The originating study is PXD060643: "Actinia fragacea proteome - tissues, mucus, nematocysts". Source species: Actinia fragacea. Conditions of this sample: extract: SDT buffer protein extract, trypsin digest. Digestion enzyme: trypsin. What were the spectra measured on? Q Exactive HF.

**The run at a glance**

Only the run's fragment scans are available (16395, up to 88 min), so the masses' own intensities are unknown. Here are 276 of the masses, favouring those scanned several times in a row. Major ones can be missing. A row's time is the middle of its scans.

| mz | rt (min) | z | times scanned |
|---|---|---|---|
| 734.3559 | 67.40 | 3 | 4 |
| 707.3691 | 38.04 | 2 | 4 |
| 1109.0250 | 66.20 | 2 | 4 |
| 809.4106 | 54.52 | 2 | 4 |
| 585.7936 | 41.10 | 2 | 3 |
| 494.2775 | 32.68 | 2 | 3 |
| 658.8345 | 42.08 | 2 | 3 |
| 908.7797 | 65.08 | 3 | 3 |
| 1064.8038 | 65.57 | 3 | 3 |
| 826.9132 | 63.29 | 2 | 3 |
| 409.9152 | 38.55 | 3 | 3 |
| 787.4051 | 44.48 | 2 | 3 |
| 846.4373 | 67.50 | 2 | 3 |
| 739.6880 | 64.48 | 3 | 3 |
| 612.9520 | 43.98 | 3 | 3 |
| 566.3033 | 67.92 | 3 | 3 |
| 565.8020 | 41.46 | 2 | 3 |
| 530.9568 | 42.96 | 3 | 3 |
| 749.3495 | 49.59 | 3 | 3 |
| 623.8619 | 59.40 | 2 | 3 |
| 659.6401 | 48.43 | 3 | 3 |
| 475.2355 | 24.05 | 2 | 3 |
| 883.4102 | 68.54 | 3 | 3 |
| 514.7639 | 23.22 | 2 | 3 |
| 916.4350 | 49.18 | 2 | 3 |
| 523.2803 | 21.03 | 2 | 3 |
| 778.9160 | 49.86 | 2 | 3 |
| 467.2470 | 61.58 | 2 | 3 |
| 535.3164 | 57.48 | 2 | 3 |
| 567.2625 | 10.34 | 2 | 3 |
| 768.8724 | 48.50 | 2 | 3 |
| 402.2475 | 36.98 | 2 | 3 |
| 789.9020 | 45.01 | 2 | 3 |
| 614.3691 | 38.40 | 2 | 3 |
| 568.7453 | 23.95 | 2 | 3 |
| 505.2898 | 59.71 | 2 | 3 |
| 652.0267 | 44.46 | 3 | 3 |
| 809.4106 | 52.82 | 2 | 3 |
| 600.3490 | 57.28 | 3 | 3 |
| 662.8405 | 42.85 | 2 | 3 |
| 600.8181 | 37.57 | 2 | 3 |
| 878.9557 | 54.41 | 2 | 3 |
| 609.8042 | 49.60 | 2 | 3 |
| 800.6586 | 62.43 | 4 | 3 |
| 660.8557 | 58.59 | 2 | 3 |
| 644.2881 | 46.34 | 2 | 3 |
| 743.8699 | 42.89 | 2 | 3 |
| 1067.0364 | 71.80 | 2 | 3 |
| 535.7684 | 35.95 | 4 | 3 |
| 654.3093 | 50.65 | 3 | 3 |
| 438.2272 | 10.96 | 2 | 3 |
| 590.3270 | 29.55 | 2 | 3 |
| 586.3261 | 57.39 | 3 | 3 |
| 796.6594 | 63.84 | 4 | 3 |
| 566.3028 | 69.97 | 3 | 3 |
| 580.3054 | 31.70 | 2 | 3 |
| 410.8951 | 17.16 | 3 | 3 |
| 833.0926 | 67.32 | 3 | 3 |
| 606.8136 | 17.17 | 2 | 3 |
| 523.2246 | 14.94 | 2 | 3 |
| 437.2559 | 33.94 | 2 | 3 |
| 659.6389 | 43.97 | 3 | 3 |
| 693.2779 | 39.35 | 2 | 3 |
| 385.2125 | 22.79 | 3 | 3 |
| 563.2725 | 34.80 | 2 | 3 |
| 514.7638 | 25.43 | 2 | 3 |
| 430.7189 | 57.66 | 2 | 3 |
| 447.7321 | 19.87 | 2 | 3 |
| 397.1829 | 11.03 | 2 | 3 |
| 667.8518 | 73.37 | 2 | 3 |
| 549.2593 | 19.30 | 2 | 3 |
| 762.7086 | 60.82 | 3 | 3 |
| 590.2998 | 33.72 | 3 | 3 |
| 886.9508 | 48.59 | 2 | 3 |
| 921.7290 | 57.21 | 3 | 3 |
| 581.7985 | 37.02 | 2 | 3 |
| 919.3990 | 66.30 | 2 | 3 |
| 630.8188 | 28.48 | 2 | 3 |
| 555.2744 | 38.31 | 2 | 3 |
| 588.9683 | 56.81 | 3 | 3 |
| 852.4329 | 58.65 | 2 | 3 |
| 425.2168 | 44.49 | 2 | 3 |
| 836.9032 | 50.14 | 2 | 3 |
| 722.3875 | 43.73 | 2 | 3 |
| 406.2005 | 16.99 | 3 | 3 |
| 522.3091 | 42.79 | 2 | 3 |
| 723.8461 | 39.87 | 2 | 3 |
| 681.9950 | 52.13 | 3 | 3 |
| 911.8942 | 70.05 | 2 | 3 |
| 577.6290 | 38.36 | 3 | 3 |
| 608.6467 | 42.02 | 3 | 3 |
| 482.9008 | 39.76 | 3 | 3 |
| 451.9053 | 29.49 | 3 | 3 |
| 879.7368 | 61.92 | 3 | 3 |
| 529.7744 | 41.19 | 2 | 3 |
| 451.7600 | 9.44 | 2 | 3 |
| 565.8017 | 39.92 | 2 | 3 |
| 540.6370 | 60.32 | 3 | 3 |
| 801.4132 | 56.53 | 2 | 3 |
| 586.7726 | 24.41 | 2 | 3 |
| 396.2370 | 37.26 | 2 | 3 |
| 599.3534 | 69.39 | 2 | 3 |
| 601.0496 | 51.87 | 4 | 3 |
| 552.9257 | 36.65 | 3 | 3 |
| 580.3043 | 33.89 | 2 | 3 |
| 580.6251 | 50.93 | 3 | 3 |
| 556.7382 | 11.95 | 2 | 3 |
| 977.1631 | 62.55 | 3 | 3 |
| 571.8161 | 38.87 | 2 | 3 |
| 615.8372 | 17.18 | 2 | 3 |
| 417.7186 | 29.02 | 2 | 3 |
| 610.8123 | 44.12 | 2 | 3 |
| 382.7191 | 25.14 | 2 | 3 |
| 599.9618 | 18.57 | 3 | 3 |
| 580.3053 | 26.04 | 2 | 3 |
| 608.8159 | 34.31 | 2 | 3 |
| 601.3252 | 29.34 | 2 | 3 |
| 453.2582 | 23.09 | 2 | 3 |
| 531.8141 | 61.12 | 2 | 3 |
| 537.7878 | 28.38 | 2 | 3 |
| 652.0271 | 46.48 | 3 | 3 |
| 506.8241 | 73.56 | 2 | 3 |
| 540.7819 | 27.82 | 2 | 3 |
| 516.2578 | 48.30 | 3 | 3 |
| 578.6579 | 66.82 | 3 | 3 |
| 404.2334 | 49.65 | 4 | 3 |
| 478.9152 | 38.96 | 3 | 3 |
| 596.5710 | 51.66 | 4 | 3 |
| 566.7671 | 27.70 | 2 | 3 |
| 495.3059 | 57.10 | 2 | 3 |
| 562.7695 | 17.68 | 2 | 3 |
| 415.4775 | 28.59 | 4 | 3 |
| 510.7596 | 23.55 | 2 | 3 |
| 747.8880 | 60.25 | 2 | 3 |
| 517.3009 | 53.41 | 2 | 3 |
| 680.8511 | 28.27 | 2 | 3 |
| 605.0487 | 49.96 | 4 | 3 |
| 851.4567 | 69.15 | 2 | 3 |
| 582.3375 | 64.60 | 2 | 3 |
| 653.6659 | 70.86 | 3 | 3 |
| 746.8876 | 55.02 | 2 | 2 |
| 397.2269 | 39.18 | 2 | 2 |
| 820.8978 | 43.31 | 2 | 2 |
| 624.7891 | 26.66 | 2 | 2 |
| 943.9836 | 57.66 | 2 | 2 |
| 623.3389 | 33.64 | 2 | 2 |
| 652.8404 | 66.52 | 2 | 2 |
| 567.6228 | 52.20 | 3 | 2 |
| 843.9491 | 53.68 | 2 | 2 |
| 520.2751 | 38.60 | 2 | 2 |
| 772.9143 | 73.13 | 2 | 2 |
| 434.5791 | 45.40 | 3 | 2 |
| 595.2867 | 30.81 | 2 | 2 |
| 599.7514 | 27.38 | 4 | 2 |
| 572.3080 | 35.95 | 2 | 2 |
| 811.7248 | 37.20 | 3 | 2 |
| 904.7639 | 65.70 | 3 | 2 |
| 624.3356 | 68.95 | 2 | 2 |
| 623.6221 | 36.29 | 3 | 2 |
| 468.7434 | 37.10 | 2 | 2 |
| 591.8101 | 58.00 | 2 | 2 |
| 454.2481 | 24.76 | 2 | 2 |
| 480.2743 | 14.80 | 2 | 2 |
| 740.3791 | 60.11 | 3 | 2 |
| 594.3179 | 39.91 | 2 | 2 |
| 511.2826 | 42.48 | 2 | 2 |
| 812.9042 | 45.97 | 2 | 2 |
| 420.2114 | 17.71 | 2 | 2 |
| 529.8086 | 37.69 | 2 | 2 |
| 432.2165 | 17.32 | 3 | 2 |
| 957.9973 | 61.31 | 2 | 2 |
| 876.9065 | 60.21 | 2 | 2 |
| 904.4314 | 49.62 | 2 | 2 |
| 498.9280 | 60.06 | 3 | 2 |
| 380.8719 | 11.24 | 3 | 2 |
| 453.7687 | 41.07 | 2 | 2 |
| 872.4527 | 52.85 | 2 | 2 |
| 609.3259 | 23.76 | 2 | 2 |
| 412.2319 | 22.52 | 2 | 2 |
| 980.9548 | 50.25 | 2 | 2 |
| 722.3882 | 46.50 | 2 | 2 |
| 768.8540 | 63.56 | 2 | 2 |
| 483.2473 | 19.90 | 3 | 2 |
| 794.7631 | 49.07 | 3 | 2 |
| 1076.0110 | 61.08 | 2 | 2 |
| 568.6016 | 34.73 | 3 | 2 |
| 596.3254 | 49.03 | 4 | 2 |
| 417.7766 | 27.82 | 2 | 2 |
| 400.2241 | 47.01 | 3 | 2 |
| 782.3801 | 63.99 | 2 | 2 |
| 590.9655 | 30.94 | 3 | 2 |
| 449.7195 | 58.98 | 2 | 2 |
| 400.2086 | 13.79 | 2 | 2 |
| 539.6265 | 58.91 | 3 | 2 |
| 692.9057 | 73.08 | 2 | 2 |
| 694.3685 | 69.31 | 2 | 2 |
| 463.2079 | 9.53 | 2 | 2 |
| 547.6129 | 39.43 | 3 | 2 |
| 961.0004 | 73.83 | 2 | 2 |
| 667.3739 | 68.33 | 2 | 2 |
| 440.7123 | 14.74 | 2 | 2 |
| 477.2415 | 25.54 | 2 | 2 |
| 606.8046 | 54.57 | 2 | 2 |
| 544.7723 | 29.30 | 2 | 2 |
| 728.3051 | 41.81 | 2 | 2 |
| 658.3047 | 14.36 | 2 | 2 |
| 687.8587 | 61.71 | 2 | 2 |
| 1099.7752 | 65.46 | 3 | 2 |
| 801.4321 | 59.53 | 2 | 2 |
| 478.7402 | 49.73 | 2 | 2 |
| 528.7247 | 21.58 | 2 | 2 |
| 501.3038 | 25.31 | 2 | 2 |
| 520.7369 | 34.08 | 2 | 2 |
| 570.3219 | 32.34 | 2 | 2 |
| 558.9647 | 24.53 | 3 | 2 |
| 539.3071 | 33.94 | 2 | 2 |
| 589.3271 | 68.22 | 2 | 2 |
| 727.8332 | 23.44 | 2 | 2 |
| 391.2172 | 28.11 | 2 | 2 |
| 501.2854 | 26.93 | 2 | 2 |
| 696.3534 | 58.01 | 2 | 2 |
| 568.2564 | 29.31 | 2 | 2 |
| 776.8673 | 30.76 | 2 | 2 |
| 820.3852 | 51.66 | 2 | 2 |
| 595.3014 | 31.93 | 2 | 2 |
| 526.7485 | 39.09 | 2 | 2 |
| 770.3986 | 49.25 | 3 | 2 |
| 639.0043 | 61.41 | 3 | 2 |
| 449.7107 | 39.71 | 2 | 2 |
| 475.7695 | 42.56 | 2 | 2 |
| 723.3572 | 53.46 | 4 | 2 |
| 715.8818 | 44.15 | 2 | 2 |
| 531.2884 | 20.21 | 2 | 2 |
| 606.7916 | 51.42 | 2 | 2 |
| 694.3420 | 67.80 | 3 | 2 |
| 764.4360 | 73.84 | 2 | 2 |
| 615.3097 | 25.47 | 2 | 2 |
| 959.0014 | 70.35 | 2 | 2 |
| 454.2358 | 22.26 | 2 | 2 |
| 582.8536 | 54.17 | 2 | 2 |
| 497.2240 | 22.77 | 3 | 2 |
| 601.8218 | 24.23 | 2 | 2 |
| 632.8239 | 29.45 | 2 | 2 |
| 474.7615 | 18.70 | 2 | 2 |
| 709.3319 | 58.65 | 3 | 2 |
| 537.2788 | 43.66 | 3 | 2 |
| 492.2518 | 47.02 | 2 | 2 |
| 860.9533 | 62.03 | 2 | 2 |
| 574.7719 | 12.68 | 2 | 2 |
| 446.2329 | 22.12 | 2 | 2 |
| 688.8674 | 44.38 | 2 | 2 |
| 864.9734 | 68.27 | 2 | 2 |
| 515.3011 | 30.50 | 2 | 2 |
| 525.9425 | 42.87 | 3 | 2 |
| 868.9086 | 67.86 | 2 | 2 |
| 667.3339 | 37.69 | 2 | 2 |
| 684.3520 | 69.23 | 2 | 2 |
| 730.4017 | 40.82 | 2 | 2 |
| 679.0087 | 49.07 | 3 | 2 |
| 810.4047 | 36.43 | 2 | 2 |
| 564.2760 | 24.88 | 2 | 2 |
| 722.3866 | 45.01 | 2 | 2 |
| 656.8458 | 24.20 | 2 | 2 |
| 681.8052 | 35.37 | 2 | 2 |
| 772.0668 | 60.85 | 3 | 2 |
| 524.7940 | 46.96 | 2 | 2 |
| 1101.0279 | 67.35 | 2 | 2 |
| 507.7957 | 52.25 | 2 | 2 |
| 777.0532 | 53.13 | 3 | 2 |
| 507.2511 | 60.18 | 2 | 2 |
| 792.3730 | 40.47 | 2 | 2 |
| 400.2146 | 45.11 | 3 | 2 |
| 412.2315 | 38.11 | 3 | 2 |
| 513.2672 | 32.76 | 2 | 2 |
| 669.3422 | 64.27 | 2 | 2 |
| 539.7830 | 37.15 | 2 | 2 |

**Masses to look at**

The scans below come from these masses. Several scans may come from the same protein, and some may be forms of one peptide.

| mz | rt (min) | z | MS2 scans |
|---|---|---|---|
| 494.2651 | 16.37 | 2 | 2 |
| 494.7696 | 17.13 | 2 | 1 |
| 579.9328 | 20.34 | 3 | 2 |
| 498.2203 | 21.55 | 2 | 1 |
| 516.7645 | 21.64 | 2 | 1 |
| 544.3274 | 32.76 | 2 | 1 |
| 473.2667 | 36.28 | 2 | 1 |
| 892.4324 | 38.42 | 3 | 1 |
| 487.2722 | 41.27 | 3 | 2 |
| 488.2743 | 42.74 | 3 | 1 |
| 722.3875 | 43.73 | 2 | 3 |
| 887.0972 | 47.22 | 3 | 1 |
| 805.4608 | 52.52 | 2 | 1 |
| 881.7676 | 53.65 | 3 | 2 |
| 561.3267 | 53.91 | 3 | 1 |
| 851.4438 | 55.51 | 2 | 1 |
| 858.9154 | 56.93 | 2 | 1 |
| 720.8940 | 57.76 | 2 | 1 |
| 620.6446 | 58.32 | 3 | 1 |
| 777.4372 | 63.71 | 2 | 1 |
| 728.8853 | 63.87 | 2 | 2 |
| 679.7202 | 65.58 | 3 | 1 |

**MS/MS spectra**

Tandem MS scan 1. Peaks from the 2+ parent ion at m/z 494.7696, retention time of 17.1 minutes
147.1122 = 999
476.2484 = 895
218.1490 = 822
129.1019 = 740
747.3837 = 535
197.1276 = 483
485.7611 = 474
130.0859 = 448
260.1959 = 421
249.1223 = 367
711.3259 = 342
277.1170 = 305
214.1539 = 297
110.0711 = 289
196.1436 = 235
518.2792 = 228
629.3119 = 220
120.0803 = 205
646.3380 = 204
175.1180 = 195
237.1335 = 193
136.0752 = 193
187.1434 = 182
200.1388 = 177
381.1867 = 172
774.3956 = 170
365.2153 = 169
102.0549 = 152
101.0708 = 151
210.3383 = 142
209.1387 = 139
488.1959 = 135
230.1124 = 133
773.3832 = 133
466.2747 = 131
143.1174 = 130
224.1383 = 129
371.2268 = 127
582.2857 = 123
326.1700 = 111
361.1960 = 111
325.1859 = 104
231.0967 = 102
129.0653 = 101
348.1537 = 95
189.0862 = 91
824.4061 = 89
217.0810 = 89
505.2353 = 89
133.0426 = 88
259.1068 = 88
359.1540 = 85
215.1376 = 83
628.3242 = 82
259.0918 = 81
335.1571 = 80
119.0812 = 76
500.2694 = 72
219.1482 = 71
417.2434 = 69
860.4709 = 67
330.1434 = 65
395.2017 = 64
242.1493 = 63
Assignment: QLTQEEIK (99%)
Source protein: peptidylprolyl isomerase (LOC116294251, A0A6P8HPY9, Actinia tenebrosa)
Peaks accounted for: 147.11: y1 | 129.10: y1-H2O | 747.38: y6 | 485.76: p-H2O²⁺ | 130.09: y1-NH3 | 260.20: y2 | 711.33: b6-H2O | 214.15: a2 | 518.28: y4 | 629.31: y5-NH3 | 646.34: y5 | 102.05: imm E | 101.07: a1 | 488.20: internal-TQEE | 224.14: b2-H2O | 371.23: y3-H2O | 582.29: b5-H2O | 326.17: b3-NH3 | 325.19: b3-H2O | 824.41: b7-H2O | 359.15: internal-TQE | 628.32: y5-H2O | 500.27: y4-H2O | 860.47: y7 | 242.15: b2

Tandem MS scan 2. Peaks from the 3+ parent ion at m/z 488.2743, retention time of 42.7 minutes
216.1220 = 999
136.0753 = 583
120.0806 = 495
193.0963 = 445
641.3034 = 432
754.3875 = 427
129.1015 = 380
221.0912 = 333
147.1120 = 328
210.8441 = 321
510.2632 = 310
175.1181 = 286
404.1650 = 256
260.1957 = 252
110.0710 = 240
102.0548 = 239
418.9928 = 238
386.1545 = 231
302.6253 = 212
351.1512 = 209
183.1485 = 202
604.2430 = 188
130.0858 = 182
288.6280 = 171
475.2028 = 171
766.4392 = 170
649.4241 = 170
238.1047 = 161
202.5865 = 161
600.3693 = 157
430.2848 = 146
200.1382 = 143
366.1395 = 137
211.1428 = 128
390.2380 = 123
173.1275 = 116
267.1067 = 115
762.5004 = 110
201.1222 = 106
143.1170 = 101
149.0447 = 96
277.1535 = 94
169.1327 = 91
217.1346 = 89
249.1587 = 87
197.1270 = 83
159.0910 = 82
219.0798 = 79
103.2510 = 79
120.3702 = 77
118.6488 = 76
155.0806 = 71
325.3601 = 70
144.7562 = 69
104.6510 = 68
Assignment: HEHAEPLLYLIK (99%)
Source protein: Uncharacterized protein LOC116293405 (LOC116293405, A0A6P8HNS4, Actinia tenebrosa)
Peaks accounted for: 136.08: imm Y | 129.10: y1-H2O | 147.11: y1 | 404.17: b3 | 260.20: y2 | 110.07: imm H | 102.05: imm E | 386.15: b3-H2O | 302.63: b5²⁺ | 351.15: b6²⁺ | 604.24: b5 | 130.09: y1-NH3 | 475.20: b4 | 649.42: y5 | 238.10: b4²⁺ | 202.59: b3²⁺ | 600.37: internal-PLLYL | 430.28: y7²⁺ | 390.24: internal-LLY | 267.11: b2 | 762.50: y6

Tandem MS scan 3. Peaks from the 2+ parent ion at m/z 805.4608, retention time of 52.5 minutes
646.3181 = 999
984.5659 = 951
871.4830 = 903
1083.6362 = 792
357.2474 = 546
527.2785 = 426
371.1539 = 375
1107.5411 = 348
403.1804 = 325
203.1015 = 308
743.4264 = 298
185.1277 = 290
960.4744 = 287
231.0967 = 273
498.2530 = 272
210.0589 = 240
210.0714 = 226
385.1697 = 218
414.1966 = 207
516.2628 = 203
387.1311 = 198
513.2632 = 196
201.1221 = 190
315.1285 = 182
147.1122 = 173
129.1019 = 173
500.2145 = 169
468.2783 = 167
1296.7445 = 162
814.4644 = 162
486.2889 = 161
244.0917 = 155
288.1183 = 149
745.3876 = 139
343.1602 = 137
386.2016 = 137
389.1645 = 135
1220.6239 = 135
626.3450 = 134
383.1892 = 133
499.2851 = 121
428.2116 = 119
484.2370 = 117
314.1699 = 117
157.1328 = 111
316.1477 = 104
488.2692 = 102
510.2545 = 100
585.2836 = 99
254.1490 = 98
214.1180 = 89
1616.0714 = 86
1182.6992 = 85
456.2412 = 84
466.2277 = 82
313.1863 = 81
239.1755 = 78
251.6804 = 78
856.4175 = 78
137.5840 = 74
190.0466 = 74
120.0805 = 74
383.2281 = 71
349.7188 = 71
Assignment: IAENVVLGAGTVEPLK (99%)
Source protein: Adhesion G protein-coupled receptor B2-like isoform X1 (LOC116303512, A0A6P8IPX3, Actinia tenebrosa)
Peaks accounted for: 984.57: y10 | 871.48: y9 | 1083.64: y11 | 357.25: y3 | 527.28: b5 | 743.43: y7 | 185.13: b2 | 414.20: internal-AENV | 201.12: internal-TV | 315.13: internal-AEN | 147.11: y1 | 129.10: y1-H2O | 468.28: y4-H2O | 1296.74: y13 | 814.46: y8 | 486.29: y4 | 244.09: internal-EN | 343.16: internal-ENV | 626.35: b6 | 499.29: a5 | 428.21: b4 | 314.17: b3 | 157.13: a2 | 510.25: b5-NH3 | 214.12: internal-NV | 1182.70: y12 | 313.19: internal-NVV

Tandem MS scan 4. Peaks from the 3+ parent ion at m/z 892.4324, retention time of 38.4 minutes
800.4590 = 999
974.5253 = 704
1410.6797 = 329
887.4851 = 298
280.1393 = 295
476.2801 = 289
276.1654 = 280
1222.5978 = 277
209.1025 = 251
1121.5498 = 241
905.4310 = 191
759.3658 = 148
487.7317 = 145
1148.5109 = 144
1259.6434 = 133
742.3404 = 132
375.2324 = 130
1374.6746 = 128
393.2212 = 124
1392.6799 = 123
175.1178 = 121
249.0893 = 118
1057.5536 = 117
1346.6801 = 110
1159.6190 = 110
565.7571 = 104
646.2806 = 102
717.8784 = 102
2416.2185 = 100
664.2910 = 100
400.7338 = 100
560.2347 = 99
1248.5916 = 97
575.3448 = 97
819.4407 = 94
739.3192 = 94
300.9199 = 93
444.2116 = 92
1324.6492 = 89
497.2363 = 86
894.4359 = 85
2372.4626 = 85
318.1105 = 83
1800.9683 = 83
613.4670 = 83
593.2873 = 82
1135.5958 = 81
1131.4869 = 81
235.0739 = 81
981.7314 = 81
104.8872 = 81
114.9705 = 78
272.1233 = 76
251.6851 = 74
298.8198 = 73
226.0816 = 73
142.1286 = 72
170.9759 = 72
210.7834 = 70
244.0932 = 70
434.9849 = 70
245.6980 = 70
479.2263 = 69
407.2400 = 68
Assignment: QLTM[Oxidation]SSIQSSSVSTTM[Oxidation]SSPQVTVTR (99%)
Source protein: Major antigen-like (LOC116302485, A0A6P8ILG1, Actinia tenebrosa)
Peaks accounted for: 800.46: y7 | 974.53: y9 | 1410.68: y13 | 887.49: y8 | 476.28: y4 | 276.17: y2 | 1222.60: y11 | 1121.55: y10 | 905.43: b8 | 759.37: b7-H2O | 1148.51: b11-H2O | 1259.64: y12-CH4SO | 375.23: y3 | 1392.68: y13-H2O | 175.12: y1 | 249.09: internal-TM[Oxidation] | 1057.55: y10-CH4SO | 1346.68: y13-CH4SO | 646.28: b6-H2O | 664.29: b6 | 400.73: y7²⁺ | 560.23: b5-NH3 | 575.34: y5 | 235.07: internal-M[Oxidation]S | 272.12: internal-SSP

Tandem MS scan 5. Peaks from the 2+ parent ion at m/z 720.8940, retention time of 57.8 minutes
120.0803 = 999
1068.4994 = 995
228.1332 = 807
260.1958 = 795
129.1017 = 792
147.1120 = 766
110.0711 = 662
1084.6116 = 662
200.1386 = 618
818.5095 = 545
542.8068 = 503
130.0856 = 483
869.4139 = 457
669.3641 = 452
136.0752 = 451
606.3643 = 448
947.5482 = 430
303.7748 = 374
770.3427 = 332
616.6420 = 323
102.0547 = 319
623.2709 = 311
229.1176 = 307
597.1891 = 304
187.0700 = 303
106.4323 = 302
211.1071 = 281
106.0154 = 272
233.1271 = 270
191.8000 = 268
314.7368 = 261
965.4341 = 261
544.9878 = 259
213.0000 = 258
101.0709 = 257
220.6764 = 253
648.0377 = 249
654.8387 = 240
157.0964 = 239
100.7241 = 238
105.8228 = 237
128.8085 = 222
Assignment: NLEHEFVQAILK (99%)
Source protein: Uncharacterized protein LOC116293405 (LOC116293405, A0A6P8HNS4, Actinia tenebrosa)
Peaks accounted for: 120.08: imm F | 1068.50: b9 | 228.13: b2 | 260.20: y2 | 129.10: y1-H2O | 147.11: y1 | 110.07: imm H | 1084.61: y9 | 200.14: a2 | 818.51: y7 | 542.81: y9²⁺ | 130.09: y1-NH3 | 869.41: b7 | 947.55: y8 | 770.34: b6 | 102.05: imm E | 623.27: b5 | 211.11: b2-NH3 | 101.07: imm Q

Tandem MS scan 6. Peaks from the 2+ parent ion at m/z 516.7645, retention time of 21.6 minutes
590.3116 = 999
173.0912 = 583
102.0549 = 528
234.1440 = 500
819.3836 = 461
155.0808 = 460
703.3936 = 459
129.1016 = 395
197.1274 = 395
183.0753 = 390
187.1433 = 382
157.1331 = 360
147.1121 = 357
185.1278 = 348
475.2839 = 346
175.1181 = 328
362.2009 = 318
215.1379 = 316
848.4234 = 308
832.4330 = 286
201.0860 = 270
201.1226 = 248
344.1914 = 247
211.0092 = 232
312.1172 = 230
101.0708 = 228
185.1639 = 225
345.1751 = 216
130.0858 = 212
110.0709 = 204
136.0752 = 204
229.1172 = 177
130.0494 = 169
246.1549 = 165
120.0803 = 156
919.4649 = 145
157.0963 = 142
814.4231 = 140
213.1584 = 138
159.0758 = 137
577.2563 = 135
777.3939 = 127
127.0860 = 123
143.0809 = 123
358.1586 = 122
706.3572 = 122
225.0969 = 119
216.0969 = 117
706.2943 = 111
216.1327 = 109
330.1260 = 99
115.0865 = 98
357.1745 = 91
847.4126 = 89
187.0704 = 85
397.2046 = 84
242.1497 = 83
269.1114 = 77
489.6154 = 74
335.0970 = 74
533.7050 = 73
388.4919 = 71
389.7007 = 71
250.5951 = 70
Assignment: EAEIDIQSK (99%)
Source protein: Major antigen-like (LOC116302485, A0A6P8ILG1, Actinia tenebrosa)
Peaks accounted for: 590.31: y5 | 173.09: a2 | 102.05: a1 | 234.14: y2 | 703.39: y6 | 129.10: y1-H2O | 183.08: b2-H2O | 147.11: y1 | 475.28: y4 | 362.20: y3 | 832.43: y7 | 201.09: b2 | 201.12: internal-ID-CO | 344.19: y3-H2O | 312.12: b3-H2O | 101.07: imm Q | 345.18: y3-NH3 | 130.09: y1-NH3 | 229.12: internal-ID | 814.42: y7-H2O | 358.16: internal-EID | 216.10: internal-QS | 216.13: y2-H2O | 330.13: b3 | 357.17: internal-DIQ | 242.15: internal-IQ

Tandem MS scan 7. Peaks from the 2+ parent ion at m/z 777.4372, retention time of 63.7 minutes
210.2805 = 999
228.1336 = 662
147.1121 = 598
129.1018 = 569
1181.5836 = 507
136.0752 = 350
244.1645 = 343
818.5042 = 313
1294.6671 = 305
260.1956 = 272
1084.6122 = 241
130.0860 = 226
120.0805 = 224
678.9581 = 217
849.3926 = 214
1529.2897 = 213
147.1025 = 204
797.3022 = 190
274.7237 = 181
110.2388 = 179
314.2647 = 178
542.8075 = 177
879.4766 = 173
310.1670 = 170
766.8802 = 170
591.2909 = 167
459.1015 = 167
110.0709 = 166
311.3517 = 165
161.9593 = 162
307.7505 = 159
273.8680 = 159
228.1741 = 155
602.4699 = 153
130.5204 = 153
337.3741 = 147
Relative to scan 5, the neutral mass is about 113.09 Da heavier. Shared peaks include scan 5's y1, y2, y7, y9 and y9²⁺. Moved by the same mass: scan 5's b9 to 1181.58 (b10 here).
Assignment: LNLEHEFVQAILK (99%)
Source protein: Uncharacterized protein LOC116293405 (LOC116293405, A0A6P8HNS4, Actinia tenebrosa)
Peaks accounted for: 228.13: b2 | 147.11: y1 | 129.10: y1-H2O | 1181.58: b10 | 818.50: y7 | 1294.67: b11 | 260.20: y2 | 1084.61: y9 | 130.09: y1-NH3 | 120.08: imm F | 542.81: y9²⁺ | 591.29: b10²⁺ | 110.07: imm H

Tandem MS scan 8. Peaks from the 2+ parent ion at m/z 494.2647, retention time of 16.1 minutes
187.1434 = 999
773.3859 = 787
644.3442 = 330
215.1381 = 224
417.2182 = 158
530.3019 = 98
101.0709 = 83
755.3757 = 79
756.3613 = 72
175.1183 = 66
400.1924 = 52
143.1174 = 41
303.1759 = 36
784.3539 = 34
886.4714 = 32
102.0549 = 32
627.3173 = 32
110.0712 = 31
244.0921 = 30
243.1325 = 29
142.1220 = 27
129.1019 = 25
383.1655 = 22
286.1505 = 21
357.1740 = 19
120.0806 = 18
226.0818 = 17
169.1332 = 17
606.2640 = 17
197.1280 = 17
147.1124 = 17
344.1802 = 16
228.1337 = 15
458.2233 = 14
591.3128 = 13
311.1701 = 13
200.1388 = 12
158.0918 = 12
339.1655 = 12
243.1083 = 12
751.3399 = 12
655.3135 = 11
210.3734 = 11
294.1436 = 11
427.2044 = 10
Assignment: TLENINQR (99%)
Source protein: Tetraspanin (LOC116293847, A0A6P8HND0, Actinia tenebrosa)
Peaks accounted for: 187.14: a2 | 773.39: y6 | 644.34: y5 | 215.14: b2 | 417.22: y3 | 530.30: y4 | 101.07: imm Q | 755.38: y6-H2O | 756.36: y6-NH3 | 175.12: y1 | 400.19: y3-NH3 | 303.18: y2 | 886.47: y7 | 102.05: imm E | 627.32: y5-NH3 | 244.09: internal-EN | 243.13: internal-LE | 286.15: y2-NH3 | 357.17: internal-LEN | 226.08: internal-EN-H2O | 197.13: b2-H2O | 344.18: b3 | 228.13: internal-NI | 458.22: b4 | 200.14: internal-NI-CO | 158.09: y1-NH3 | 339.17: internal-LEN-H2O | 243.11: internal-NQ

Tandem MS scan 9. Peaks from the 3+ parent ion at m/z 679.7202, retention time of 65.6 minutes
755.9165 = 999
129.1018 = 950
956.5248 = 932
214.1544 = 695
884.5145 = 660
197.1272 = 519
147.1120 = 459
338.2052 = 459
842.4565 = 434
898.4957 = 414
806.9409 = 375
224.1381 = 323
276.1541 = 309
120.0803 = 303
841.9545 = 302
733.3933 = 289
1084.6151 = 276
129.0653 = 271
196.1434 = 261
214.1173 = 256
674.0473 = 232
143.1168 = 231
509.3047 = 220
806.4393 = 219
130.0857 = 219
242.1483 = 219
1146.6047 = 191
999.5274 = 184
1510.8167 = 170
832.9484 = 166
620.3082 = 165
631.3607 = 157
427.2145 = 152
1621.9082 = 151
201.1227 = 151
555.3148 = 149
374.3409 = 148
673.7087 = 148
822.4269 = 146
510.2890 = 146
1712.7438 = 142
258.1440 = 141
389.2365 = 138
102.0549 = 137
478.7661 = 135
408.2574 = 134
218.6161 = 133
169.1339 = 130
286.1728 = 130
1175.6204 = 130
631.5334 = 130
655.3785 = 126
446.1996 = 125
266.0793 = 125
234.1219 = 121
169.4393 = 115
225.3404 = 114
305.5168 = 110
Assignment: QILATPESIKPLDELLEK (99%)
Source protein: Uncharacterized protein LOC116293405 (LOC116293405, A0A6P8HNS4, Actinia tenebrosa)
Peaks accounted for: 755.92: y13²⁺ | 129.10: y1-H2O | 956.52: y8 | 214.15: a2 | 147.11: y1 | 338.21: b3-NH3 | 842.46: y15²⁺ M+1 | 898.50: y16²⁺ | 806.94: y14²⁺ M+1 | 224.14: b2-H2O | 276.15: y2 | 841.95: y15²⁺ | 1084.62: y9 | 674.05: p-NH3³⁺ | 509.30: b5-H2O | 806.44: y14²⁺ | 130.09: y1-NH3 | 242.15: b2 | 1510.82: y13 | 832.95: y15-H2O²⁺ | 631.36: y5 | 427.21: internal-PESI | 201.12: internal-SI | 673.71: p-H2O³⁺ | 822.43: b8-H2O | 510.29: b5-NH3 | 258.14: y2-H2O | 389.24: y3 | 102.05: imm E | 478.77: y8²⁺ | 408.26: b4-H2O | 286.17: internal-LAT

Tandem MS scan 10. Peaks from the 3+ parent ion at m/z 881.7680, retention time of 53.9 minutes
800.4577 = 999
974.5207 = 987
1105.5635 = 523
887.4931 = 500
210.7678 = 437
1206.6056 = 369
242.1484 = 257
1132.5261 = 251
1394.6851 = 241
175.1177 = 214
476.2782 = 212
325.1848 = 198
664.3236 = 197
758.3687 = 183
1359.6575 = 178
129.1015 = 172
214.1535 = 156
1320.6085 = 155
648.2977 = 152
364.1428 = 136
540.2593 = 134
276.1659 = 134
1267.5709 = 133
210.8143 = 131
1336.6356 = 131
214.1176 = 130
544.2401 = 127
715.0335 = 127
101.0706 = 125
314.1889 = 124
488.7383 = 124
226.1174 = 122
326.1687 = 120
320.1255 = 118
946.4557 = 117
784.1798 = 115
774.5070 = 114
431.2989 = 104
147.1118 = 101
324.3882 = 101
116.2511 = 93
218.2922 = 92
Relative to scan 4, this peptide measures about 31.99 Da lighter. The peaks in common include scan 4's y1, y2, y4, y7, y8 and y9.
Assignment: QLTMSSIQSSSVSTTMSSPQVTVTR (99%)
Source protein: Major antigen-like (LOC116302485, A0A6P8ILG1, Actinia tenebrosa)
Peaks accounted for: 800.46: y7 | 974.52: y9 | 1105.56: y10 | 887.49: y8 | 1206.61: y11 | 242.15: b2 | 1132.53: b11-H2O | 1394.69: y13 | 175.12: y1 | 476.28: y4 | 325.18: b3-H2O | 214.15: a2 | 648.30: b6 | 276.17: y2 | 1336.64: b13 | 544.24: b5-NH3 | 101.07: a1 | 226.12: internal-PQ | 326.17: b3-NH3 | 320.13: internal-TMS

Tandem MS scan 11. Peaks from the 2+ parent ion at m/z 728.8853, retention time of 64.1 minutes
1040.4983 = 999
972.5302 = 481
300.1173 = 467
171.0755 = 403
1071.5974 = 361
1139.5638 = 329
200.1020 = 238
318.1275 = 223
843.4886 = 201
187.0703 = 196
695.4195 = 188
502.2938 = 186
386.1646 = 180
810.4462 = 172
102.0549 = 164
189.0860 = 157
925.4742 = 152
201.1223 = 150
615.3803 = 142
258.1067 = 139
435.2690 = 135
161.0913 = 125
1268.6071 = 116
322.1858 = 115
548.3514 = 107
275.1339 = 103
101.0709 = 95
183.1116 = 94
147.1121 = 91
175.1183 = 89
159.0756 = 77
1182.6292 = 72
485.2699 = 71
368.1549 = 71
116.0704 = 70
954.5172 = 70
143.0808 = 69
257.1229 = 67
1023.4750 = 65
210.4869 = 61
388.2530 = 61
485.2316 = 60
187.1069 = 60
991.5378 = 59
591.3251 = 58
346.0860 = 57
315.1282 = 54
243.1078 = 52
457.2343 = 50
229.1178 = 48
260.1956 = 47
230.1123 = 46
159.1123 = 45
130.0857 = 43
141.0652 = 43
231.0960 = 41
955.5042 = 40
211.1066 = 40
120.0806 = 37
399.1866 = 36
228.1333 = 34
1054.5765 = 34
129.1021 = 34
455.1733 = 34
Assignment: ADAQVEDLLNQLK (99%)
Source protein: Major antigen-like (LOC116302485, A0A6P8ILG1, Actinia tenebrosa)
Peaks accounted for: 972.53: y8 | 1071.60: y9 | 843.49: y7 | 187.07: b2 | 502.29: y4 | 386.16: b4 | 102.05: imm E | 615.38: y5 | 258.11: b3 | 101.07: imm Q | 147.11: y1 | 159.08: a2 | 1182.63: y10-NH3 | 485.27: y4-NH3 | 368.15: b4-H2O | 954.52: y8-H2O | 388.25: y3 | 485.23: b5 | 591.33: y10-H2O²⁺ | 315.13: internal-DAQ | 457.23: a5 | 260.20: y2 | 230.11: a3 | 130.09: y1-NH3 | 955.50: y8-NH3 | 1054.58: y9-NH3 | 129.10: y1-H2O

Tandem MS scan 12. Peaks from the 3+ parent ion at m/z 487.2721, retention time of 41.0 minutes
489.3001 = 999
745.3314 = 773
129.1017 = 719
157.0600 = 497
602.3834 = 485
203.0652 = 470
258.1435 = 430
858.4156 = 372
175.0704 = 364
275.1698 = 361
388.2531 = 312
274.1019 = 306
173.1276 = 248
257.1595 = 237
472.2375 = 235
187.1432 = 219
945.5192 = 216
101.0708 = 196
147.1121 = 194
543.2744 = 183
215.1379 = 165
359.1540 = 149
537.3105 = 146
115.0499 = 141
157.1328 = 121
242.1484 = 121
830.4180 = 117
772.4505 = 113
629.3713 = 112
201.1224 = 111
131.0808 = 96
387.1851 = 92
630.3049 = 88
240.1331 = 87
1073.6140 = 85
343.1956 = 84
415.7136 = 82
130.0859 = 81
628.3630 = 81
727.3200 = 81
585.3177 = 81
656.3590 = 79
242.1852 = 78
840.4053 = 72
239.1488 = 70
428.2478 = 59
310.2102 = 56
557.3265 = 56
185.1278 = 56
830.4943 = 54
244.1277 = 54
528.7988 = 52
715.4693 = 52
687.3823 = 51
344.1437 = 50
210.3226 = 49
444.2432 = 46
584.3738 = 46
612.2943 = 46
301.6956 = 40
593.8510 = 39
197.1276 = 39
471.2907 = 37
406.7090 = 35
Assignment: SDALKDDIITLQK (99%)
Source protein: Major antigen-like (LOC116302485, A0A6P8ILG1, Actinia tenebrosa)
Peaks accounted for: 489.30: y4 | 745.33: b7 | 129.10: y1-H2O | 602.38: y5 | 203.07: b2 | 258.14: b5²⁺ | 858.42: b8 | 175.07: a2 | 275.17: y2 | 388.25: y3 | 274.10: b3 | 257.16: y2-H2O | 472.24: internal-LKDD | 187.14: internal-IT-CO | 945.52: y8 | 101.07: imm Q | 147.11: y1 | 215.14: internal-IT | 359.15: internal-KDD | 537.31: y9²⁺ | 157.13: internal-AL-CO | 242.15: internal-LQ | 830.42: a8 | 629.37: y11²⁺ | 387.19: b4 | 630.30: b6 | 1073.61: y9 | 343.20: internal-TLQ | 130.09: y1-NH3 | 727.32: b7-H2O | 242.19: internal-LK | 840.41: b8-H2O | 428.25: internal-DALK | 185.13: internal-AL | 830.49: y7 | 244.13: internal-KD | 528.80: y9-NH3²⁺ | 715.47: y6 | 344.14: internal-DDI | 584.37: y5-H2O | 612.29: b6-H2O | 301.70: y5²⁺ | 593.85: y10²⁺ | 197.13: internal-IT-H2O | 471.29: y4-H2O

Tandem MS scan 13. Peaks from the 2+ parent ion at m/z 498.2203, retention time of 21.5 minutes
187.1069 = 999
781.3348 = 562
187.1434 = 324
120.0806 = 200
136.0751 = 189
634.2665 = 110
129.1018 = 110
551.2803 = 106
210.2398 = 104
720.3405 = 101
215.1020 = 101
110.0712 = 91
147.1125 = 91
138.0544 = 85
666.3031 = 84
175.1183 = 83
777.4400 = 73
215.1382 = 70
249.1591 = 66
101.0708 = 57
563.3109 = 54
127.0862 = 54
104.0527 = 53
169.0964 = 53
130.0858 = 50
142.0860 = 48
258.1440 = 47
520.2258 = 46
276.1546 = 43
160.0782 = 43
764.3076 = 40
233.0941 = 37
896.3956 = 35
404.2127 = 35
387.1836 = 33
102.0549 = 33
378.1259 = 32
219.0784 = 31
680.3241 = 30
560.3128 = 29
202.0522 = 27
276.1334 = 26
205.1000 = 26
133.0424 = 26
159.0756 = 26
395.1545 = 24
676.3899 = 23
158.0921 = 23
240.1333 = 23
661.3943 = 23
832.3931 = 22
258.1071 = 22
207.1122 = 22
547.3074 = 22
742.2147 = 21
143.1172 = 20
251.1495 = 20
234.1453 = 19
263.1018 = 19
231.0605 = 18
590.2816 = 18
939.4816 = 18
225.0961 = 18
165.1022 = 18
Assignment: DVDDFQEK (99%)
Source protein: Tetraspanin (LOC116293847, A0A6P8HND0, Actinia tenebrosa)
Peaks accounted for: 187.11: a2 | 781.33: y6 | 120.08: imm F | 129.10: y1-H2O | 551.28: y4 | 215.10: b2 | 147.11: y1 | 666.30: y5 | 101.07: imm Q | 130.09: y1-NH3 | 258.14: y2-H2O | 276.15: y2 | 764.31: y6-NH3 | 404.21: y3 | 387.18: y3-NH3 | 102.05: imm E | 378.13: internal-DDF | 276.13: internal-FQ | 258.11: internal-QE | 263.10: internal-DF | 231.06: internal-DD

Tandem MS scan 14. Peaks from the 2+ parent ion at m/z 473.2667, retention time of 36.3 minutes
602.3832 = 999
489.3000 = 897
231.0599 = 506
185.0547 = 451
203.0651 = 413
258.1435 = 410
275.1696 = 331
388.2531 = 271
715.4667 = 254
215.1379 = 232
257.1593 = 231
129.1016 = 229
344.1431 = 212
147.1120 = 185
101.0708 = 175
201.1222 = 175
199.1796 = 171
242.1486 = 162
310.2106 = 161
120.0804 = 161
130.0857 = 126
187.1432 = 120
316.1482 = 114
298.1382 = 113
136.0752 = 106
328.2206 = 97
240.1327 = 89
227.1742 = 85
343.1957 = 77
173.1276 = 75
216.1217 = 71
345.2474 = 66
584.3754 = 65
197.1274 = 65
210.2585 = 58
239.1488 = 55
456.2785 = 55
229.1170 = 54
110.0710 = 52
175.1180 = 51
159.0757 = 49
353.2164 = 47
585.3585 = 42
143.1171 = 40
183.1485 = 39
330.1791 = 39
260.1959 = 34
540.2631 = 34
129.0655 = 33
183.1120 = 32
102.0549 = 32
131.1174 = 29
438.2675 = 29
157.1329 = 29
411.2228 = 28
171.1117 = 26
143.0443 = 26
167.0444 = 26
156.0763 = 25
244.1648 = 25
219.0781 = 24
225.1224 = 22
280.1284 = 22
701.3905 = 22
Compared with scan 12, this peptide measures about 514.28 Da lighter. Shared peaks include that scan's y1, y2, y3, y4, y5 and y6. Moved by the same mass: scan 12's b7 to 231.06 (b2 here), b8 to 344.14 (b3 here).
Assignment: DDIITLQK (99%)
Source protein: Major antigen-like (LOC116302485, A0A6P8ILG1, Actinia tenebrosa)
Peaks accounted for: 602.38: y5 | 489.30: y4 | 231.06: b2 | 203.07: a2 | 258.14: y2-NH3 | 275.17: y2 | 388.25: y3 | 715.47: y6 | 215.14: internal-IT | 257.16: y2-H2O | 129.10: y1-H2O | 344.14: b3 | 147.11: y1 | 101.07: imm Q | 201.12: internal-DI-CO | 199.18: internal-II-CO | 242.15: internal-LQ | 310.21: internal-IIT-H2O | 130.09: y1-NH3 | 187.14: internal-IT-CO | 316.15: a3 | 328.22: internal-IIT | 227.17: internal-II | 343.20: internal-TLQ | 584.38: y5-H2O | 197.13: internal-IT-H2O | 456.28: internal-ITLQ | 229.12: internal-DI | 585.36: y5-NH3 | 540.26: b5-H2O

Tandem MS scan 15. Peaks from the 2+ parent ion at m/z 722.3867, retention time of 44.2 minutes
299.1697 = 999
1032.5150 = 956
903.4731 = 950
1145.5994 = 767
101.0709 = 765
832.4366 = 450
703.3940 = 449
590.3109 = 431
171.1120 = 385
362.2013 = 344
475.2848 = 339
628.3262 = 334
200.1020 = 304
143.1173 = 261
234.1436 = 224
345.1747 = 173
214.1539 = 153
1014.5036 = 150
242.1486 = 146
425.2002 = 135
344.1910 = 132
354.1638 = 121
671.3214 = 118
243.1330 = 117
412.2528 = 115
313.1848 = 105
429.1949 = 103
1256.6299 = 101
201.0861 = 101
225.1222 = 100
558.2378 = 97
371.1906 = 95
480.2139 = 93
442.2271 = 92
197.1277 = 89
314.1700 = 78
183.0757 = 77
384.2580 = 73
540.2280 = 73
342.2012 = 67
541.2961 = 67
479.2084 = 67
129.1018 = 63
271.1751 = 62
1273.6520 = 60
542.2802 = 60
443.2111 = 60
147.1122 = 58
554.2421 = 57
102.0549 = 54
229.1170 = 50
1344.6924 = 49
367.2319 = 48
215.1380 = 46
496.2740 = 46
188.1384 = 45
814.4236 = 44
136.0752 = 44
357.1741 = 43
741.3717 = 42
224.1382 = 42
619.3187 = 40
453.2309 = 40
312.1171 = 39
Against scan 6, this peptide measures about 411.24 Da heavier. The peaks in common include that scan's y1, y2, y3, y4, y5, y6 and y7. Moved by the same mass: scan 6's b3 to 741.37 (b7 here).
Assignment: VAQLEAEIDIQSK (99%)
Source protein: Major antigen-like (LOC116302485, A0A6P8ILG1, Actinia tenebrosa)
Peaks accounted for: 299.17: b3 | 1032.52: y9 | 903.47: y8 | 1145.60: y10 | 101.07: imm Q | 832.44: y7 | 703.39: y6 | 590.31: y5 | 171.11: b2 | 362.20: y3 | 475.28: y4 | 628.33: y11-H2O²⁺ | 200.10: internal-AQ | 143.12: a2 | 234.14: y2 | 345.17: y3-NH3 | 214.15: internal-QL-CO | 1014.50: y9-H2O | 242.15: internal-QL | 344.19: y3-H2O | 243.13: internal-LE | 412.25: b4 | 313.18: internal-AQL | 429.19: internal-AEID | 1256.63: y11-NH3 | 201.09: internal-EA | 225.12: internal-LE-H2O | 371.19: internal-QLE | 442.23: internal-AQLE | 314.17: internal-LEA | 183.08: internal-EA-H2O | 384.26: a4 | 342.20: internal-IDI | 541.30: b5 | 129.10: y1-H2O | 271.18: a3 | 1273.65: y11 | 443.21: internal-LEAE | 147.11: y1 | 102.05: imm E | 229.12: internal-ID | 1344.69: y12 | 215.14: internal-LE-CO | 814.42: y7-H2O | 357.17: internal-DIQ | 741.37: b7

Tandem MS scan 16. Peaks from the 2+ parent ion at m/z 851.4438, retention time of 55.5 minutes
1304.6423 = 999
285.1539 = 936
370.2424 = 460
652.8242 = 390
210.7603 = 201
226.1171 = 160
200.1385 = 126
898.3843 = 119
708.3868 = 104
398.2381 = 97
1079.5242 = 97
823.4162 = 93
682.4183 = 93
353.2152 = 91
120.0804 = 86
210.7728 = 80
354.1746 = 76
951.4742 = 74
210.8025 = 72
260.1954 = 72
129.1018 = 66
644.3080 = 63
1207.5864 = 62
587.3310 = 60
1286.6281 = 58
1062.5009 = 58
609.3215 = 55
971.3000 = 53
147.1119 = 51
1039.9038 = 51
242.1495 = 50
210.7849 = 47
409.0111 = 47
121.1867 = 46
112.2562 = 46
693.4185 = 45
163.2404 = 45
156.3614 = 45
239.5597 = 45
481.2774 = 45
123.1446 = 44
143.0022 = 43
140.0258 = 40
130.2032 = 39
Assignment: IGNIPQQQDVSDFLK (99%)
Source protein: phenylalanine 4-monooxygenase (LOC116292256, A0A6P8HG63, Actinia tenebrosa)
Peaks accounted for: 1304.64: y11 | 285.15: b3 | 370.24: a4 | 652.82: y11²⁺ | 226.12: internal-PQ | 708.39: y6 | 398.24: b4 | 1079.52: y9 | 823.42: y7 | 120.08: imm F | 354.17: internal-PQQ | 951.47: y8 | 260.20: y2 | 129.10: y1-H2O | 644.31: y11-NH3²⁺ | 1207.59: y10 | 1286.63: y11-H2O | 1062.50: y9-NH3 | 609.32: y5 | 147.11: y1

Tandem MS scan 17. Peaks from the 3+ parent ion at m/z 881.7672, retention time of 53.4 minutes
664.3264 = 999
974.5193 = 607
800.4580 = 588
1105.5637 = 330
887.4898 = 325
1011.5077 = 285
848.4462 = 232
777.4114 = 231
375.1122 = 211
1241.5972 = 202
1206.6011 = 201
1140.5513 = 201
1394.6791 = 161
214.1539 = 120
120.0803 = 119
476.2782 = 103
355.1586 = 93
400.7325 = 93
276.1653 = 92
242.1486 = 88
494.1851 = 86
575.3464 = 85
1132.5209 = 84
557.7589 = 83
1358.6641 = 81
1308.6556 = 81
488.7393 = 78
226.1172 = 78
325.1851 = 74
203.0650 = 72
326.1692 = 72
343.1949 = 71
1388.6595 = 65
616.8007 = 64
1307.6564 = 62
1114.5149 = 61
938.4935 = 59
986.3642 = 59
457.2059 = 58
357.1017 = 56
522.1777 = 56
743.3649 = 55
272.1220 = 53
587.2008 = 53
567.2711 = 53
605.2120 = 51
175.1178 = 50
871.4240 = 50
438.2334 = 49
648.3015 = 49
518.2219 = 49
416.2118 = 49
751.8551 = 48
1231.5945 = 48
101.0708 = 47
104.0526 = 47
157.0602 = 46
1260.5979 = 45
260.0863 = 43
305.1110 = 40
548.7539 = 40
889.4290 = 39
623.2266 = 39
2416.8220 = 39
Same precursor as scan 10. Shared peaks include that scan's y2, y4, y7, y8, y9, y10, y11 and y13.
Assignment: QLTMSSIQSSSVSTTMSSPQVTVTR (99%)
Source protein: Major antigen-like (LOC116302485, A0A6P8ILG1, Actinia tenebrosa)
Peaks accounted for: 974.52: y9 | 800.46: y7 | 1105.56: y10 | 887.49: y8 | 1206.60: y11 | 1394.68: y13 | 214.15: a2 | 476.28: y4 | 400.73: y7²⁺ | 276.17: y2 | 242.15: b2 | 575.35: y5 | 1132.52: b11-H2O | 1308.66: y12 M+1 | 226.12: internal-PQ | 325.19: b3-H2O | 326.17: b3-NH3 | 343.19: b3 | 1307.66: y12 | 457.21: b4-NH3 | 743.36: b7-H2O | 272.12: internal-SSP | 175.12: y1 | 871.42: b8-H2O | 648.30: b6 | 416.21: internal-SSIQ | 1231.59: b12-H2O | 101.07: a1 | 104.05: imm M
Probably co-isolated: SDGDFTEYALPEQYK, 2+, precursor 881.90. Ions: 203.07: b2 | 260.09: b3 | 375.11: b4 | 438.23: y3 | 522.18: b5 | 567.27: y4 | 623.23: b6 | 664.33: y5 | 777.41: y6 | 848.45: y7 | 986.36: b9 | 1011.51: y8 | 1140.55: y9 | 1241.60: y10 | 1388.66: y11

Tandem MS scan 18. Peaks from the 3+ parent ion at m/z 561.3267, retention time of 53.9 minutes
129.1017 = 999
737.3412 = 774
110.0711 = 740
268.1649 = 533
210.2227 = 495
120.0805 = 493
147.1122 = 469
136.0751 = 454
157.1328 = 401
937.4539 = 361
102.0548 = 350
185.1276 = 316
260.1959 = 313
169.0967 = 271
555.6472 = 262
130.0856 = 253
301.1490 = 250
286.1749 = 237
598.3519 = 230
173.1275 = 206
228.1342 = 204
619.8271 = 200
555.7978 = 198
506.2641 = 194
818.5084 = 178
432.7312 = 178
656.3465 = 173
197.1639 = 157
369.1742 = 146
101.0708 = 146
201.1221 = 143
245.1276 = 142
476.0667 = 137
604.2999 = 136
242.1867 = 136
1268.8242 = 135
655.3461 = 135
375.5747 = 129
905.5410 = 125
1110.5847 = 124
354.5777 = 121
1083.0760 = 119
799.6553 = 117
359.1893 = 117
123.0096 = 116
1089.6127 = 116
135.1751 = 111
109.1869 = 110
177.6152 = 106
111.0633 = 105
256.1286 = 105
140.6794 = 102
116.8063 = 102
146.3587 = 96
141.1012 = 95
Compared with scan 7, this peptide measures about 128.10 Da heavier. Shared peaks include scan 7's y1, y2 and y7. Shifted by that mass, divided by the ion's charge: that scan's b10²⁺ to 655.35 (b11²⁺ here).
Assignment: KLNLEHEFVQAILK (99%)
Source protein: Uncharacterized protein LOC116293405 (LOC116293405, A0A6P8HNS4, Actinia tenebrosa)
Peaks accounted for: 129.10: y1-H2O | 110.07: imm H | 120.08: imm F | 147.11: y1 | 102.05: imm E | 260.20: y2 | 555.65: p-NH3³⁺ | 130.09: y1-NH3 | 598.35: b5 | 619.83: b10²⁺ | 555.80: b9²⁺ | 506.26: b8²⁺ | 818.51: y7 | 432.73: b7²⁺ | 101.07: imm Q | 242.19: b2 | 655.35: b11²⁺ | 1110.58: b9

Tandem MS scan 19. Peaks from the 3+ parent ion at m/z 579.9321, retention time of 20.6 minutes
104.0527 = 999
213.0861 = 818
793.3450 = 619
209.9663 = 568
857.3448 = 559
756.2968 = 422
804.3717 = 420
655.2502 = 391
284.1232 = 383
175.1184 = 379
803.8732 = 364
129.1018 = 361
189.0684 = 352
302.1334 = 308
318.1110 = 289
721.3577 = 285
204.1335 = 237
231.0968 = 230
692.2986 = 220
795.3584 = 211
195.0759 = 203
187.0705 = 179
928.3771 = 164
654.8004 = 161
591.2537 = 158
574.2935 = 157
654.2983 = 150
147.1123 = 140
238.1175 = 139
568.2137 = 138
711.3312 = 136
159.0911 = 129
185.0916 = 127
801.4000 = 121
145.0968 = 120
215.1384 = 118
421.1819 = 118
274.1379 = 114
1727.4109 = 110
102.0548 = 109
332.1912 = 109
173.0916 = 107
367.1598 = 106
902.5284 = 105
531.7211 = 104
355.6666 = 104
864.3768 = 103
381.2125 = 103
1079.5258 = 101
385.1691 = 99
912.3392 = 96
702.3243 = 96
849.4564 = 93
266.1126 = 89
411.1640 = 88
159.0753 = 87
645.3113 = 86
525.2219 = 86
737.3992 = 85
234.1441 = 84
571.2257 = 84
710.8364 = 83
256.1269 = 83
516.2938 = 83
Assignment: MGEIDNDNKFNQQGK (99%)
Source protein: Major antigen-like (LOC116302485, A0A6P8ILG1, Actinia tenebrosa)
Peaks accounted for: 104.05: imm M | 804.37: y14²⁺ M+1 | 803.87: y14²⁺ | 129.10: y1-H2O | 189.07: b2 | 318.11: b3 | 721.36: y6 | 204.13: y2 | 795.36: y14-NH3²⁺ | 654.80: y11²⁺ M+1 | 574.29: y5 | 654.30: y11²⁺ | 147.11: y1 | 102.05: imm E | 332.19: y3 | 702.32: y12-NH3²⁺ | 849.46: y7 | 710.84: y12²⁺

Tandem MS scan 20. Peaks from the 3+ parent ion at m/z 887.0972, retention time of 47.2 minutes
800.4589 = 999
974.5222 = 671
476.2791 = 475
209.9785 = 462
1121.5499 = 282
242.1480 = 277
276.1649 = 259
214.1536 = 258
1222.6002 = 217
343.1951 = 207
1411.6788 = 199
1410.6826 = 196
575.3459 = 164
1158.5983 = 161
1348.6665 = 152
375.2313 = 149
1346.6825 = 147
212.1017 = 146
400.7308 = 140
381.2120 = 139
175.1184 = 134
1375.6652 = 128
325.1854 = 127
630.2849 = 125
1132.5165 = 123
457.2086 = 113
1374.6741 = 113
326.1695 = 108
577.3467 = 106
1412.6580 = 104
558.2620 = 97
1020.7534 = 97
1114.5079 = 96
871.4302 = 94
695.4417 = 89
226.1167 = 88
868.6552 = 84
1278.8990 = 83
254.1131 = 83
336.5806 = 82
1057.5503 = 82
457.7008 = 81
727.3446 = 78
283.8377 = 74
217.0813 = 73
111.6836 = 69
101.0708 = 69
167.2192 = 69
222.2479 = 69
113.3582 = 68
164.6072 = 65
Compared with scan 4, the neutral mass is about 16.01 Da lighter. Recurring here: scan 4's y4, y5, y7, y7²⁺, y9, y10, y11 and y13.
Assignment: QLTMSSIQSSSVSTTM[Oxidation]SSPQVTVTR (90%)
Source protein: Major antigen-like (LOC116302485, A0A6P8ILG1, Actinia tenebrosa)
Peaks accounted for: 800.46: y7 | 974.52: y9 | 476.28: y4 | 1121.55: y10 | 242.15: b2 | 276.16: y2 | 214.15: a2 | 1222.60: y11 | 343.20: b3 | 1411.68: y13 M+1 | 1410.68: y13 | 575.35: y5 | 1158.60: y11-CH4SO | 375.23: y3 | 1346.68: y13-CH4SO | 400.73: y7²⁺ | 175.12: y1 | 325.19: b3-H2O | 630.28: b6-H2O | 1132.52: b11-H2O | 457.21: b4-NH3 | 326.17: b3-NH3 | 871.43: b8-H2O | 226.12: internal-PQ | 1057.55: y10-CH4SO | 101.07: a1

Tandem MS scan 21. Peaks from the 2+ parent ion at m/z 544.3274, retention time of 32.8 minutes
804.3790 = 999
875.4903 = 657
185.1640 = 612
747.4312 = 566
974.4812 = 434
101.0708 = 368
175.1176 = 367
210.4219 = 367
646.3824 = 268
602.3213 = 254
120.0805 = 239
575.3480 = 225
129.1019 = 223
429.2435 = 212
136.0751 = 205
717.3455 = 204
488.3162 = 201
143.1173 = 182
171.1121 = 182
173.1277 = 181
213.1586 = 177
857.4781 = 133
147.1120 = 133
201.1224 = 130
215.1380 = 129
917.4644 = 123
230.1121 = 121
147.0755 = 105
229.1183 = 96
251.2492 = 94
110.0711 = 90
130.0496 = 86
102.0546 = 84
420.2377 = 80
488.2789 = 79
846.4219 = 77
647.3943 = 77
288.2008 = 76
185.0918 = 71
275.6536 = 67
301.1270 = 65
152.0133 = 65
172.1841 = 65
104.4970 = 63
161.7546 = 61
Assignment: LVQTASSLIR (99%)
Source protein: Adhesion G protein-coupled receptor B2-like isoform X1 (LOC116303512, A0A6P8IPX3, Actinia tenebrosa)
Peaks accounted for: 875.49: y8 | 185.16: a2 | 747.43: y7 | 101.07: imm Q | 175.12: y1 | 646.38: y6 | 575.35: y5 | 429.24: y8-H2O²⁺ | 488.32: y4 | 213.16: b2 | 857.48: y8-H2O | 288.20: y2

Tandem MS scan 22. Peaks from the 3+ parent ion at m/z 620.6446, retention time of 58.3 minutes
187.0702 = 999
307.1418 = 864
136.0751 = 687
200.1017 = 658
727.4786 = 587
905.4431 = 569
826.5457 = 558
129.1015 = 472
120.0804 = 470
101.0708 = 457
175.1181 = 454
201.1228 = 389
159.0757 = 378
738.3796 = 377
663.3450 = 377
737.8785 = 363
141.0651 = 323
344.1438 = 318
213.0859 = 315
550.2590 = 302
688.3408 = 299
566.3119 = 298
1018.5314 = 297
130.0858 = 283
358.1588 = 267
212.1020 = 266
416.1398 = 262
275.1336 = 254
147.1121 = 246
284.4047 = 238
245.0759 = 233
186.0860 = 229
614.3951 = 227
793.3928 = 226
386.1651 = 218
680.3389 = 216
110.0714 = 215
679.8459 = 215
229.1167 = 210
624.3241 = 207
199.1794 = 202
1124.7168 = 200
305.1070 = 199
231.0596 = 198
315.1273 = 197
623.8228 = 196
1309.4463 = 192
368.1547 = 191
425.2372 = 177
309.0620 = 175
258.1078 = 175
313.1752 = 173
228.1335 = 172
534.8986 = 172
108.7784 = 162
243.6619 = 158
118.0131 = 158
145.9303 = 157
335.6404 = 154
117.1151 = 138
Compared with scan 11, the neutral mass is about 403.16 Da heavier. The peaks in common include that scan's b2, b3, b4 and y1. Moved by the same mass: that scan's y2 to 663.35 (y5 here), y4 to 905.44 (y7 here), y5 to 1018.53 (y8 here).
Assignment: ADAQVEDLLNQLKDC[Carbamidomethyl]K (99%)
Source protein: Major antigen-like (LOC116302485, A0A6P8ILG1, Actinia tenebrosa)
Peaks accounted for: 187.07: b2 | 307.14: y2 | 905.44: y7 | 129.10: y1-H2O | 101.07: imm Q | 159.08: a2 | 738.38: y12²⁺ M+1 | 663.35: y5 | 737.88: y12²⁺ | 344.14: internal-VED | 550.26: y4 | 688.34: y11²⁺ | 566.31: y9²⁺ | 1018.53: y8 | 130.09: y1-NH3 | 358.16: internal-EDL | 147.11: y1 | 793.39: y13-NH3²⁺ | 386.17: b4 | 624.32: y10²⁺ M+1 | 315.13: internal-DAQ | 623.82: y10²⁺ | 368.15: b4-H2O | 258.11: b3
Probably co-isolated: DDGQVILNVIR, 2+, precursor 621.35. Ions: 175.12: y1 | 231.06: b2 | 416.14: b4 | 614.40: y5 | 727.48: y6 | 826.55: y7

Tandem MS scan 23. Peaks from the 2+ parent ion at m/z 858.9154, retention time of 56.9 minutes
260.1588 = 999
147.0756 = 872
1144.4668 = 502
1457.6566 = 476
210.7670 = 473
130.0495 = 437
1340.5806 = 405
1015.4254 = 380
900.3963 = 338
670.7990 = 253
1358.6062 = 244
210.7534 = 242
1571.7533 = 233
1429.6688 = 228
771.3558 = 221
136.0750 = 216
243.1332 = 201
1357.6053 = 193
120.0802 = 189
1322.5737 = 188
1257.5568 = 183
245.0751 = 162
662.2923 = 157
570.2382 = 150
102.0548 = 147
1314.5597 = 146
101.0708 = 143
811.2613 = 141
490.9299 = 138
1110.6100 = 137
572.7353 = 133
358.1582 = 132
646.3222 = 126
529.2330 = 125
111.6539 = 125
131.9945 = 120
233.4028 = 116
Assignment: ERNEELEDELTVLQ (98%)
Source protein: Major antigen-like (LOC116302485, A0A6P8ILG1, Actinia tenebrosa)
Peaks accounted for: 260.16: y2 | 147.08: y1 | 1144.47: b9 | 1457.66: b12 | 130.05: y1-NH3 | 1340.58: b11-H2O | 1015.43: b8 | 900.40: b7 | 670.80: b11-H2O²⁺ | 1358.61: b11 | 1429.67: a12 | 771.36: b6 | 243.13: y2-NH3 | 1257.56: b10 | 245.08: internal-ED | 102.05: a1 | 101.07: imm Q | 572.74: b9²⁺ | 358.16: internal-LED | 529.23: b4

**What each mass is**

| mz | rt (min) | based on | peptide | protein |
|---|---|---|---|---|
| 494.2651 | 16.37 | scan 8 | TLENINQR | Tetraspanin (A0A6P8HND0) |
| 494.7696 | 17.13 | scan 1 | QLTQEEIK | peptidylprolyl isomerase (A0A6P8HPY9) |
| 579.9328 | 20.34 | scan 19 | MGEIDNDNKFNQQGK | Major antigen-like (A0A6P8ILG1) |
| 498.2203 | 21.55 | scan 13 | DVDDFQEK | Tetraspanin (A0A6P8HND0) |
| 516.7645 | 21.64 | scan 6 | EAEIDIQSK | Major antigen-like (A0A6P8ILG1) |
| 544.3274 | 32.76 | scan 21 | LVQTASSLIR | Adhesion G protein-coupled receptor B2-like isoform X1 (A0A6P8IPX3) |
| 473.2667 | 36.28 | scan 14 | DDIITLQK | Major antigen-like (A0A6P8ILG1) |
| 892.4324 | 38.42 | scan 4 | QLTM[Oxidation]SSIQSSSVSTTM[Oxidation]SSPQVTVTR | Major antigen-like (A0A6P8ILG1) |
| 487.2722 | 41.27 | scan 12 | SDALKDDIITLQK | Major antigen-like (A0A6P8ILG1) |
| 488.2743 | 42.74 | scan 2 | HEHAEPLLYLIK | Uncharacterized protein LOC116293405 (A0A6P8HNS4) |
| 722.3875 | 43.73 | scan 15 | VAQLEAEIDIQSK | Major antigen-like (A0A6P8ILG1) |
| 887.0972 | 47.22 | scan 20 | QLTMSSIQSSSVSTTM[Oxidation]SSPQVTVTR | Major antigen-like (A0A6P8ILG1) |
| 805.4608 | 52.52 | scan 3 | IAENVVLGAGTVEPLK | Adhesion G protein-coupled receptor B2-like isoform X1 (A0A6P8IPX3) |
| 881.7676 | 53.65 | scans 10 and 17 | QLTMSSIQSSSVSTTMSSPQVTVTR | Major antigen-like (A0A6P8ILG1) |
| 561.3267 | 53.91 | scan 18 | KLNLEHEFVQAILK | Uncharacterized protein LOC116293405 (A0A6P8HNS4) |
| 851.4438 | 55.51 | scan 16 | IGNIPQQQDVSDFLK | phenylalanine 4-monooxygenase (A0A6P8HG63) |
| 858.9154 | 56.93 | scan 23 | ERNEELEDELTVLQ | Major antigen-like (A0A6P8ILG1) |
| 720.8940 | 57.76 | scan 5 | NLEHEFVQAILK | Uncharacterized protein LOC116293405 (A0A6P8HNS4) |
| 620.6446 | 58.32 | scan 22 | ADAQVEDLLNQLKDC[Carbamidomethyl]K | Major antigen-like (A0A6P8ILG1) |
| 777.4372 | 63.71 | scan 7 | LNLEHEFVQAILK | Uncharacterized protein LOC116293405 (A0A6P8HNS4) |
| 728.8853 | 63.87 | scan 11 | ADAQVEDLLNQLK | Major antigen-like (A0A6P8ILG1) |
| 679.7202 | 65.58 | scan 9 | QILATPESIKPLDELLEK | Uncharacterized protein LOC116293405 (A0A6P8HNS4) |

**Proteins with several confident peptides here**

- Scans 2, 5, 7, 9 and 18: 5 peptides of Uncharacterized protein LOC116293405 (LOC116293405, A0A6P8HNS4, Actinia tenebrosa). These scans cover residues 139-152, 287-304 and 388-399 of its 468 residues.
- Scans 3 and 21: 2 peptides of Adhesion G protein-coupled receptor B2-like isoform X1 (LOC116303512, A0A6P8IPX3, Actinia tenebrosa). These scans cover residues 719-728 and 752-767 of its 1620 residues.
- Scans 4, 6, 10, 11, 12, 14, 15, 17, 19, 20, 22 and 23: 9 peptides of Major antigen-like (LOC116302485, A0A6P8ILG1, Actinia tenebrosa). These scans cover residues 2517-2529, 2597-2609, 2623-2636, 2639-2653, 2695-2710 and 2726-2750 of its 2835 residues.
- Scans 8 and 13: 2 peptides of Tetraspanin (LOC116293847, A0A6P8HND0, Actinia tenebrosa). These scans cover residues 130-137 and 186-193 of its 242 residues.